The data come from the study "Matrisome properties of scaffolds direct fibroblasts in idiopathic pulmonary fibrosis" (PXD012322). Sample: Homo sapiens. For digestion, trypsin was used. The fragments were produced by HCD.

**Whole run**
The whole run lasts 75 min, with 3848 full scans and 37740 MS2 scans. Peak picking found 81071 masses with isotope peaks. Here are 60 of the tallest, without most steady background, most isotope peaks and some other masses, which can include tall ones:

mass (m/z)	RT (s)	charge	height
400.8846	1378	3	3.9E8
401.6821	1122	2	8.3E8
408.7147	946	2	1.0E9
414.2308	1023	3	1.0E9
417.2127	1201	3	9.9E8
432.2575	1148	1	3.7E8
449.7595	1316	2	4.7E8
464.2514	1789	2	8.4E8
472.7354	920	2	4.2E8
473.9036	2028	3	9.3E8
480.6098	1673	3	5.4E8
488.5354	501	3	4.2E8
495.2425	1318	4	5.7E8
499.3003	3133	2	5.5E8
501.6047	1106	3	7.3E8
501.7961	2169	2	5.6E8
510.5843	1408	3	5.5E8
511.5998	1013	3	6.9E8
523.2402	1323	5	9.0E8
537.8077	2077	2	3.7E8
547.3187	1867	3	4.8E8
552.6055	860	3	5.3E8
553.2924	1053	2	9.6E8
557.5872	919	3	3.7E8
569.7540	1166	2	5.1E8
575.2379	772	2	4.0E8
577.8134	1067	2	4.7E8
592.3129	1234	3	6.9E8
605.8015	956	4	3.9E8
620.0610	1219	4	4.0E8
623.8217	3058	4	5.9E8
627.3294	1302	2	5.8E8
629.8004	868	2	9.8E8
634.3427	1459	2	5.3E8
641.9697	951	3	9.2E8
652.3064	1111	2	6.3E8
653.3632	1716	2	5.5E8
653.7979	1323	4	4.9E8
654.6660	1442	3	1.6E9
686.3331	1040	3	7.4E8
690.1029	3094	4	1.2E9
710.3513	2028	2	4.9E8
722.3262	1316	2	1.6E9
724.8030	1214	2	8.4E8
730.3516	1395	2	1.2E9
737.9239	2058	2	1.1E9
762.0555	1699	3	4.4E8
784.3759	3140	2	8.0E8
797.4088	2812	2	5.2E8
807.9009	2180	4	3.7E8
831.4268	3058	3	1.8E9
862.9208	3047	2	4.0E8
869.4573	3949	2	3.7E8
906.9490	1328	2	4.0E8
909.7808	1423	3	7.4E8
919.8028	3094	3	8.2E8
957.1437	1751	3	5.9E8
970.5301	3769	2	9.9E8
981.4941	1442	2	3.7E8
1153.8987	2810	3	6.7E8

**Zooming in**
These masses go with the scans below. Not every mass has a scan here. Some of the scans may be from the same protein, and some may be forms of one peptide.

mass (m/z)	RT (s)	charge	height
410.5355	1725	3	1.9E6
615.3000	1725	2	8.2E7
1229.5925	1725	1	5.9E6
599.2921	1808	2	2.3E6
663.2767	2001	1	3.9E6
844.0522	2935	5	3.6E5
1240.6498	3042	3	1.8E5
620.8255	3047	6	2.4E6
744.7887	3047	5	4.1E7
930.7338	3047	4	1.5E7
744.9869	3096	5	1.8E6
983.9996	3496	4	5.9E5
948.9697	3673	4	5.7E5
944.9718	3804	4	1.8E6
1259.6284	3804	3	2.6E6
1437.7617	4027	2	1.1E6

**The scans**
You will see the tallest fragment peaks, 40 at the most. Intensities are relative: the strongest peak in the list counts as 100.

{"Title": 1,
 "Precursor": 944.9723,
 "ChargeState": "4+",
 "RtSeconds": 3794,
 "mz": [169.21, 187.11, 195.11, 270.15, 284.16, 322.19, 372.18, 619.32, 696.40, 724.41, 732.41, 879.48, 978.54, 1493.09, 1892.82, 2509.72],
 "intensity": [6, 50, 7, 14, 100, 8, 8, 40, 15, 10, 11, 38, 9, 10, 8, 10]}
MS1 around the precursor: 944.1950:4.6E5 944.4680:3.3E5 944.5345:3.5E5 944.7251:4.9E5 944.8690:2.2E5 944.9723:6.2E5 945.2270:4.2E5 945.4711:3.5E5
Peak labels: y(5) = 619.32, y(7) = 879.48, b(3)-H2O = 270.15, y(6) = 732.41, y(8) = 978.54, y(2) = 322.19, internal-ELE = 372.18
Suggested sequence: SSIMAFAIGN[Deamidated]KGADQAELEEIAFDSSLVFIPAEFR via the M+2 peak [low]; SSIMAFAIGNKGADQ[Deamidated]AELEEIAFDSSLVFIPAEFR via the M+2 peak [very low]; SSIMAFAIGNKGADQAELEEIAFDSSLVFIPAEFR via the M+3 peak [very low]
Either deamidation, or the instrument picked a heavier isotope.
From: Collagen alpha-3(VI) chain (COL6A3, P12111), if the peptide is right

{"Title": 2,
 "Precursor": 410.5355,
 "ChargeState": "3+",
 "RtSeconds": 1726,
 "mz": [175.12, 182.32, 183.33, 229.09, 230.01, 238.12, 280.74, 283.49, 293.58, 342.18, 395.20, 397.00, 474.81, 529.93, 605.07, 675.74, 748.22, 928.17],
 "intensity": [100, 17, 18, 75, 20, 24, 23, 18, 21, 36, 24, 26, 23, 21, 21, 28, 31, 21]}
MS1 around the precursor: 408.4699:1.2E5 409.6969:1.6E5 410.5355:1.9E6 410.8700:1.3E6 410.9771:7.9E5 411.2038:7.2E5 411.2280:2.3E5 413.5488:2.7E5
Peak labels: y(1) = 175.12, b(2) = 229.09, b(3) = 342.18, y(3) = 395.20
Suggested sequence: NNLFTSSAGYR [fairly high]
From: Collagen alpha-3(VI) chain (COL6A3, P12111)

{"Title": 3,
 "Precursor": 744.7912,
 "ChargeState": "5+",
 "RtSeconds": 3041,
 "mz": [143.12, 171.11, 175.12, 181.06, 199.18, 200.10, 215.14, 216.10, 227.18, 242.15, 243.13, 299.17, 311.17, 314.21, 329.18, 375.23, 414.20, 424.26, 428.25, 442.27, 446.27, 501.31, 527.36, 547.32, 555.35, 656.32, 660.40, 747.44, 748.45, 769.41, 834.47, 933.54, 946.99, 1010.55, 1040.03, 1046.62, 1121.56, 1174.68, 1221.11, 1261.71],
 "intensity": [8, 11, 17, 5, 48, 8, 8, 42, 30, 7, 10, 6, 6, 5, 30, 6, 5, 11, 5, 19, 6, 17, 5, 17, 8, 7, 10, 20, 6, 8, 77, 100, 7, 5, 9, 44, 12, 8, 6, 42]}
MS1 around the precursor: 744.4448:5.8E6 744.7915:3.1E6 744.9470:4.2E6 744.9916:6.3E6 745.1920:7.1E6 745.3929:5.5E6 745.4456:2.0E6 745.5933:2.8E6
Peak labels: b(12)-H2O = 1261.71, y(1) = 175.12, y(4) = 501.31, y(18)++ = 1121.56, b(2) = 243.13, y(17)++ = 1040.03, b(7) = 769.41, a(2) = 215.14, internal-AVA = 242.15, b(6) = 656.32, y(15)++ = 946.99, internal-IGQ = 299.17, y(20)++ = 1221.11, internal-IGQD = 414.20, b(9) = 1010.55
Suggested sequence: LEIGQDLIQVAVAQYADTVRPEFYFNTHPTKR [fairly high]
From: Collagen alpha-3(VI) chain (COL6A3, P12111)
Probable second peptide in the scan: LISQIVSSITASLR (2+, m/z 744.45): b(2) = 227.18, b(3) = 314.21, y(3) = 375.23, b(4) = 442.27, y(4) = 446.27, y(5) = 547.32, b(5) = 555.35, y(6) = 660.40, y(7) = 747.44, y(8) = 834.47, y(9) = 933.54, y(10) = 1046.62, y(11) = 1174.68

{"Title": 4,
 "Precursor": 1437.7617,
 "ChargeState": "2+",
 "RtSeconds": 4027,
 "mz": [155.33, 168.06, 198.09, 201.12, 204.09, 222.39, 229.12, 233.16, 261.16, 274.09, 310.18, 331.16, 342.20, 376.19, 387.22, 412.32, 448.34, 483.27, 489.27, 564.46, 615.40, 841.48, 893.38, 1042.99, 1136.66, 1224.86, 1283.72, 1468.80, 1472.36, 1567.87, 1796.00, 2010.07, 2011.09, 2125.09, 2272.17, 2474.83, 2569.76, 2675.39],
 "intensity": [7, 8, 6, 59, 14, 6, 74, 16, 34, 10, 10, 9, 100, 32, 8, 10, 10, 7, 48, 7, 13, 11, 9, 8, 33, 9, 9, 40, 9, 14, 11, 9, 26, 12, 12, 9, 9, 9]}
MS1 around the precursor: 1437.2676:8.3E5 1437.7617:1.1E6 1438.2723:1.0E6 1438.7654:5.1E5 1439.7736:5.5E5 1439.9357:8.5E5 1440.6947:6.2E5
Peak labels: b(3) = 342.20, b(2) = 229.12, a(2) = 201.12, b(4) = 489.27, y(12) = 1468.80, internal-LF = 261.16, y(9) = 1136.66, internal-LFD = 376.19, y(18) isotope = 2011.09, internal-LF-CO = 233.16, y(13) = 1567.87, y(20) = 2272.17, y(19) = 2125.09, y(2) = 310.18, y(10) = 1283.72, y(18) = 2010.07
Suggested sequence: DILFLFDGSANLVGQFPVVRDFLYK via the M+1 peak [medium]; DILFLFDGSAN[Deamidated]LVGQFPVVRDFLYK [very low]
Either deamidation, or the instrument picked a heavier isotope.
From: Collagen alpha-3(VI) chain (COL6A3, P12111)

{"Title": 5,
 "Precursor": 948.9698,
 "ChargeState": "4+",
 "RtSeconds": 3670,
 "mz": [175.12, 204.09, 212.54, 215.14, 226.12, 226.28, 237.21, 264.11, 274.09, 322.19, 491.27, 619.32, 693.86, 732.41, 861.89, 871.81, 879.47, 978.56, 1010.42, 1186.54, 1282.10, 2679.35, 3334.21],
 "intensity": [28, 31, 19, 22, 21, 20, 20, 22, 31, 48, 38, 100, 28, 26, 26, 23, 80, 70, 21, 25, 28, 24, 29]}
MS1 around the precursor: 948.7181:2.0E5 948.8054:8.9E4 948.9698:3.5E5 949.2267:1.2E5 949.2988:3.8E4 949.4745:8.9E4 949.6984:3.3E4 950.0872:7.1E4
Peak labels: y(5) = 619.32, y(7) = 879.47, y(8) = 978.56, y(2) = 322.19, y(1) = 175.12, y(6) = 732.41, y(3)++ = 226.12
Suggested sequence: SSIM[Oxidation]AFAIGN[Deamidated]KGADQAELEEIAFDSSLVFIPAEFR via the M+2 peak [low]; SSIM[Oxidation]AFAIGNKGADQ[Deamidated]AELEEIAFDSSLVFIPAEFR via the M+2 peak [very low]; SSIM[Oxidation]AFAIGNKGADQAELEEIAFDSSLVFIPAEFR via the M+3 peak [very low]
Either deamidation, or the instrument picked a heavier isotope.
From: Collagen alpha-3(VI) chain (COL6A3, P12111), if the peptide is right

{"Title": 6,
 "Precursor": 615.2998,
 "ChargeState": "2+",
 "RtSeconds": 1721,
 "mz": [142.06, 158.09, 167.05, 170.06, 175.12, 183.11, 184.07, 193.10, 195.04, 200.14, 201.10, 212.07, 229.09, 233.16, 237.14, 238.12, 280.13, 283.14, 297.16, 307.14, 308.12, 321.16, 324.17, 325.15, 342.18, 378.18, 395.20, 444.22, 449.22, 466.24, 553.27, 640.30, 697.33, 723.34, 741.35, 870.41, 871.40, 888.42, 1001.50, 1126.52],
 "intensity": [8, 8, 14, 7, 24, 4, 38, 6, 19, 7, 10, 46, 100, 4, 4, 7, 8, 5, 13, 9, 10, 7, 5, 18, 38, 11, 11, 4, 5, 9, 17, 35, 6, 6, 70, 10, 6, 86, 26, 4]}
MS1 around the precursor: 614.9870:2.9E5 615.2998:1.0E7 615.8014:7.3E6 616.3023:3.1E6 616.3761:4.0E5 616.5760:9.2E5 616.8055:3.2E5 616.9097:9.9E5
The same neutral mass as scan 2, at another charge and at about the same time. Shared peaks include scan 2's b(2), b(3), y(1) and y(3).
Peak labels: b(2) = 229.09, y(8) = 888.42, y(7) = 741.35, b(2)-NH3 = 212.07, b(3) = 342.18, y(6) = 640.30, y(9) = 1001.50, y(1) = 175.12, b(3)-NH3 = 325.15, y(5) = 553.27, y(3)-NH3 = 378.18, y(3) = 395.20, a(2) = 201.10, y(8)-H2O = 870.41, y(4) = 466.24, y(1)-NH3 = 158.09, y(2)-NH3 = 321.16, y(8)-NH3 = 871.40, y(7)-H2O = 723.34, y(4)-NH3 = 449.22, b(3)-H2O = 324.17
Suggested sequence: NNLFTSSAGYR [high]
From: Collagen alpha-3(VI) chain (COL6A3, P12111)

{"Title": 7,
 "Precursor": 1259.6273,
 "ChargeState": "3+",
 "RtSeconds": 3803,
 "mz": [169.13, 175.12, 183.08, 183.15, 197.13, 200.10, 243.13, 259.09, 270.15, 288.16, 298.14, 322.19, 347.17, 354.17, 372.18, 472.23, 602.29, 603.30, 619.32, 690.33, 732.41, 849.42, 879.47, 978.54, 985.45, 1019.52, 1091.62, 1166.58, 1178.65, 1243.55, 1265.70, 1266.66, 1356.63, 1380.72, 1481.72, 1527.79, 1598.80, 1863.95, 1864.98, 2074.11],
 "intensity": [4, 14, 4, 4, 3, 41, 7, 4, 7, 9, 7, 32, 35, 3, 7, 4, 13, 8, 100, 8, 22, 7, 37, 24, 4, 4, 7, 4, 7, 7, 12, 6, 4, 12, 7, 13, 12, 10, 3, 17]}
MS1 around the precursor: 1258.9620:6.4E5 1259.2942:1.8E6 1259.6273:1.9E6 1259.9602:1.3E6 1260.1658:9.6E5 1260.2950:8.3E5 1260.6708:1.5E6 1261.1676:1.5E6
Peak labels: y(5) = 619.32, internal-QA = 200.10, y(7) = 879.47, y(2) = 322.19, y(8) = 978.54, y(6) = 732.41, y(1) = 175.12, y(13) = 1527.79, y(5)-NH3 = 602.29, y(11) = 1265.70, y(14) = 1598.80, y(12) = 1380.72, b(3) = 288.16, b(7)-H2O = 690.33, y(9) = 1091.62, internal-ELE = 372.18, b(3)-H2O = 270.15, internal-PAE = 298.14, y(10) = 1178.65, internal-EL = 243.13, internal-EE = 259.09, b(5)-H2O = 472.23, internal-ELE-H2O = 354.17
Suggested sequence: SSIMAFAIGN[Deamidated]KGADQAELEEIAFDSSLVFIPAEFR via the M+2 peak [low]; SSIMAFAIGNKGADQ[Deamidated]AELEEIAFDSSLVFIPAEFR via the M+2 peak [very low]; SSIMAFAIGNKGADQAELEEIAFDSSLVFIPAEFR via the M+3 peak [very low]
Either deamidation, or the instrument picked a heavier isotope.
From: Collagen alpha-3(VI) chain (COL6A3, P12111)

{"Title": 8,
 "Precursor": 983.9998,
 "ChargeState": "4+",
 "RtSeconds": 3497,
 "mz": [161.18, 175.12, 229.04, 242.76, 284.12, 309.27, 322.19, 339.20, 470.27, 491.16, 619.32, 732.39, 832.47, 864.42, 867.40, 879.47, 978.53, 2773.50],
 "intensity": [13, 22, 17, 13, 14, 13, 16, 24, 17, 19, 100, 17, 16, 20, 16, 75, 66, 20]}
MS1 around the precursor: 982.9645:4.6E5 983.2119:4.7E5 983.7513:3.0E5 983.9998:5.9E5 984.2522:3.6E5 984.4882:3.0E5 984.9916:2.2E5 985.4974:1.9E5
Peak labels: y(5) = 619.32, y(7) = 879.47, y(8) = 978.53, y(1) = 175.12, b(8) = 864.42, y(6) = 732.39, y(2) = 322.19
Suggested sequence: RSSIMAFAIGNKGADQAELEEIAFDSSLVFIPAEFR via the M+3 peak [very low]; RSSIMAFAIGN[Deamidated]KGADQAELEEIAFDSSLVFIPAEFR via the M+2 peak [very low]; RSSIMAFAIGNKGADQ[Deamidated]AELEEIAFDSSLVFIPAEFR via the M+2 peak [very low]
Either deamidation, or the instrument picked a heavier isotope.
From: Collagen alpha-3(VI) chain (COL6A3, P12111), if the peptide is right

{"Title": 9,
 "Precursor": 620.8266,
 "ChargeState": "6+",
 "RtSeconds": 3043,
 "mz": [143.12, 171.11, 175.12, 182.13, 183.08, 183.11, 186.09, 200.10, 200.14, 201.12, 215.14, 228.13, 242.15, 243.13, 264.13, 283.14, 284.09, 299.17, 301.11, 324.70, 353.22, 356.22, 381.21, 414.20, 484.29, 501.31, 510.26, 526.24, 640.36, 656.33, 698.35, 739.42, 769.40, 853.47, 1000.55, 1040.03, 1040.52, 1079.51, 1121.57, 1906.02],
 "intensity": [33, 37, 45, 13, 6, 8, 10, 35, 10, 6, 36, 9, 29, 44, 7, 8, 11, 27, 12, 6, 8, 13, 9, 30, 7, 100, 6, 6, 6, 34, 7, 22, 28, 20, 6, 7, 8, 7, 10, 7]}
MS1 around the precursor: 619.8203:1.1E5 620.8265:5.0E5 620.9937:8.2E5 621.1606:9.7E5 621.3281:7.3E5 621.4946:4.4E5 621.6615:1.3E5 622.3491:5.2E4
The same neutral mass as scan 3, in a different charge state and at about the same time. The peaks in common include that scan's b(2), b(6), b(7), y(1), y(4), y(17)++ and y(18)++.
Peak labels: y(4) = 501.31, y(1) = 175.12, b(2) = 243.13, internal-IG = 171.11, a(2) = 215.14, internal-AQ = 200.10, b(6) = 656.33, internal-IG-CO = 143.12, internal-IGQD = 414.20, internal-IQ = 242.15, b(7) = 769.40, internal-IGQ = 299.17, y(6) = 739.42, y(7) = 853.47, b(3) = 356.22, internal-GQD = 301.11, internal-QV-CO = 200.14, y(18)++ = 1121.57, internal-GQ = 186.09, internal-QV = 228.13, internal-TV-H2O = 183.11, y(4)-NH3 = 484.29, y(17)++ = 1040.03, internal-TV = 201.12
Suggested sequence: LEIGQDLIQVAVAQYADTVRPEFYFNTHPTKR [fairly high]
From: Collagen alpha-3(VI) chain (COL6A3, P12111)

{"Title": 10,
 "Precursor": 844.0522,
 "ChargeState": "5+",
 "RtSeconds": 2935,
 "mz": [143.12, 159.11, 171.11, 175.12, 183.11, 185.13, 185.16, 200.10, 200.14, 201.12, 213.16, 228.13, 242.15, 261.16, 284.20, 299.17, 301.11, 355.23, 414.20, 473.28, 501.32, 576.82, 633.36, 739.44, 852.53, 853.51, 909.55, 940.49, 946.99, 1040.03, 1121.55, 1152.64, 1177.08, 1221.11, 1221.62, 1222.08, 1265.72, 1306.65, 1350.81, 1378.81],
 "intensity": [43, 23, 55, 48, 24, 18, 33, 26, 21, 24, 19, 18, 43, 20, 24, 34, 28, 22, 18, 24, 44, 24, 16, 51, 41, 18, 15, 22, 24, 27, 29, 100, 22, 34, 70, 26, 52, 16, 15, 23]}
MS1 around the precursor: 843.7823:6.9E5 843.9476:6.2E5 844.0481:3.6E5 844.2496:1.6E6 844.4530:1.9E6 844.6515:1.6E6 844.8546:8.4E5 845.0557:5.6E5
Against scan 3, the neutral mass is about 496.30 Da heavier. Recurring here: scan 3's y(1), y(4), y(15)++, y(17)++, y(18)++ and y(20)++. Shifted by that mass: scan 3's b(2) to 739.44 (b(6) here), b(6) to 1152.64 (b(10) here), b(7) to 1265.72 (b(11) here).
Peak labels: b(10) = 1152.64, y(20)++ isotope = 1221.62, internal-IG = 171.11, b(11) = 1265.72, b(6) = 739.44, y(1) = 175.12, y(4) = 501.32, internal-IG-CO = 143.12, internal-IQ = 242.15, b(7) = 852.53, internal-IGQ = 299.17, y(20)++ = 1221.11, a(2) = 185.16, y(18)++ = 1121.55, internal-GQD = 301.11, y(17)++ = 1040.03, internal-AQ = 200.10, internal-TV = 201.12, b(10)++ = 576.82, internal-TV-H2O = 183.11, y(15)++ = 946.99, b(12) = 1378.81, internal-LIQ = 355.23, y(19)-NH3++ = 1177.08, internal-QV-CO = 200.14, b(2) = 213.16, internal-QV = 228.13, internal-IGQD = 414.20, b(11)++ = 633.36, b(8) = 909.55, a(12) = 1350.81
Suggested sequence: VIQRLEIGQDLIQVAVAQYADTVRPEFYFNTHPTKR [fairly high]
From: Collagen alpha-3(VI) chain (COL6A3, P12111)

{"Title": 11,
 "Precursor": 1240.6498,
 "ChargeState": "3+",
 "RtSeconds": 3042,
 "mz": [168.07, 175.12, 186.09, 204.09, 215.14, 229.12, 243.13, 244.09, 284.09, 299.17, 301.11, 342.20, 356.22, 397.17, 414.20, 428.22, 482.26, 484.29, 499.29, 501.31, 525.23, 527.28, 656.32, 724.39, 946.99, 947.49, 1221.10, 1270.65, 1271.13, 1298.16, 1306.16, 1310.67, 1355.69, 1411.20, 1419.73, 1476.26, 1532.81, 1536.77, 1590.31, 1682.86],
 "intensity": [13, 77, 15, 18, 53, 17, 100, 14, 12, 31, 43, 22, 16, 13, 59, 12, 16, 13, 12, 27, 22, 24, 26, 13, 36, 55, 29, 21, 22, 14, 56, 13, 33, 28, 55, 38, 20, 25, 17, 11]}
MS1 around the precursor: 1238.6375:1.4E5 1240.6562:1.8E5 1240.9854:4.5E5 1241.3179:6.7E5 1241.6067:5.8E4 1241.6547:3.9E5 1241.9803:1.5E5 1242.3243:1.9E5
Same neutral mass as scan 3, in a different charge state and at about the same time. Recurring here: scan 3's b(2), b(6), y(1), y(4), y(15)++ and y(20)++.
Peak labels: b(2) = 243.13, y(1) = 175.12, internal-IGQD = 414.20, y(22)++ = 1306.16, y(15)++ isotope = 947.49, y(24)++ = 1419.73, a(2) = 215.14, internal-GQD = 301.11, y(25)++ = 1476.26, y(15)++ = 946.99, y(23)++ = 1355.69, internal-IGQ = 299.17, y(20)++ = 1221.10, y(24)-NH3++ = 1411.20, y(4) = 501.31, b(6) = 656.32, y(12) = 1536.77, internal-DLI = 342.20, y(21)++ = 1270.65, y(26)++ = 1532.81, y(27)++ = 1590.31, internal-DL = 229.12, b(3) = 356.22, internal-GQ = 186.09, internal-QD = 244.09, y(4)-NH3 = 484.29, y(10) = 1310.67, internal-EIGQ = 428.22, y(29)++ = 1682.86
Suggested sequence: LEIGQDLIQVAVAQYADTVRPEFYFNTHPTKR [fairly high]
From: Collagen alpha-3(VI) chain (COL6A3, P12111)

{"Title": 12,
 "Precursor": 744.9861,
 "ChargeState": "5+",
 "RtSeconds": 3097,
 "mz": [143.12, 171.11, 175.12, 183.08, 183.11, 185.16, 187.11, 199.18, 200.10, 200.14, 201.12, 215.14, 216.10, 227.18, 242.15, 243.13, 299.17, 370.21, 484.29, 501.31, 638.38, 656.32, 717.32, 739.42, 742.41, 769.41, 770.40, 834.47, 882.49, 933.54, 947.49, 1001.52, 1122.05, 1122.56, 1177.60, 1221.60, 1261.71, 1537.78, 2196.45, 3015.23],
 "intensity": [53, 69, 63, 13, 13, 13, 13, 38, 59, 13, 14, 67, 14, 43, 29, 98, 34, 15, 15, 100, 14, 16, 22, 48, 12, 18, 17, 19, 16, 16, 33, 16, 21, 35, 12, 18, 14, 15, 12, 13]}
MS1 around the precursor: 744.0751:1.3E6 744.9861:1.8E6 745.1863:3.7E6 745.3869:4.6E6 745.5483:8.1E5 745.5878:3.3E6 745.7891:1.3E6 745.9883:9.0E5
Against scan 11, the neutral mass is about 0.97 Da heavier. Shared peaks include scan 11's b(2), b(6), y(1) and y(4). Moved by the same mass, divided by the ion's charge: scan 11's y(15)++ to 947.49, y(20)++ to 1221.60.
Peak labels: y(4) = 501.31, b(2) = 243.13, internal-IG = 171.11, a(2) = 215.14, y(1) = 175.12, internal-AQ = 200.10, internal-IG-CO = 143.12, y(6) = 739.42, internal-LI = 227.18, internal-LI-CO = 199.18, y(29)+++ = 1122.56, internal-IGQ = 299.17, y(15)++ = 947.49, internal-IQ = 242.15, y(18)++ = 1122.05, b(7) = 769.41, y(20)++ = 1221.60, b(8) = 882.49, y(8) = 1001.52, b(6) = 656.32, y(6)++ = 370.21, y(4)-NH3 = 484.29, internal-TV = 201.12, b(12)-H2O = 1261.71, y(5) = 638.38, internal-TV-H2O = 183.11
Suggested sequence: LEIGQDLIQVAVAQYADTVRPEFYFN[Deamidated]THPTKR [fairly high]
From: Collagen alpha-3(VI) chain (COL6A3, P12111)

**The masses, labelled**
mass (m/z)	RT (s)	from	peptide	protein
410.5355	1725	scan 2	NNLFTSSAGYR	COL6A3
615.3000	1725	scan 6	NNLFTSSAGYR	COL6A3
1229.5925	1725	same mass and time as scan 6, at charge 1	NNLFTSSAGYR	COL6A3
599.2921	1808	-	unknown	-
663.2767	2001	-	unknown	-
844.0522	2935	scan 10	VIQRLEIGQDLIQVAVAQYADTVRPEFYFNTHPTKR	COL6A3
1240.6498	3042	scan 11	LEIGQDLIQVAVAQYADTVRPEFYFNTHPTKR	COL6A3
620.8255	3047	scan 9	LEIGQDLIQVAVAQYADTVRPEFYFNTHPTKR	COL6A3
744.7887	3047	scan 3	LEIGQDLIQVAVAQYADTVRPEFYFNTHPTKR	COL6A3
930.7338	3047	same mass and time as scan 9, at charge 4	LEIGQDLIQVAVAQYADTVRPEFYFNTHPTKR	COL6A3
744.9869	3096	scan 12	LEIGQDLIQVAVAQYADTVRPEFYFN[Deamidated]THPTKR	COL6A3
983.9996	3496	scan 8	RSSIMAFAIGNKGADQAELEEIAFDSSLVFIPAEFR via the M+3 peak (only a guess)	COL6A3, if the peptide is right
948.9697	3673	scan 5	SSIM[Oxidation]AFAIGN[Deamidated]KGADQAELEEIAFDSSLVFIPAEFR via the M+2 peak (only a guess)	COL6A3, if the peptide is right
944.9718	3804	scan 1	SSIMAFAIGN[Deamidated]KGADQAELEEIAFDSSLVFIPAEFR via the M+2 peak (only a guess)	COL6A3, if the peptide is right
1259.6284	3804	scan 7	SSIMAFAIGN[Deamidated]KGADQAELEEIAFDSSLVFIPAEFR via the M+2 peak (uncertain)	COL6A3
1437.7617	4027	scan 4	DILFLFDGSANLVGQFPVVRDFLYK via the M+1 peak (uncertain)	COL6A3

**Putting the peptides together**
- Scans 2, 3, 4, 6, 7, 9, 10, 11 and 12: 5 peptides of Collagen alpha-3(VI) chain (COL6A3, P12111). These scans cover residues 471-506, 534-544, 575-609 and 837-861 of its 3177 residues. Scans 1, 5 and 8 may belong here too.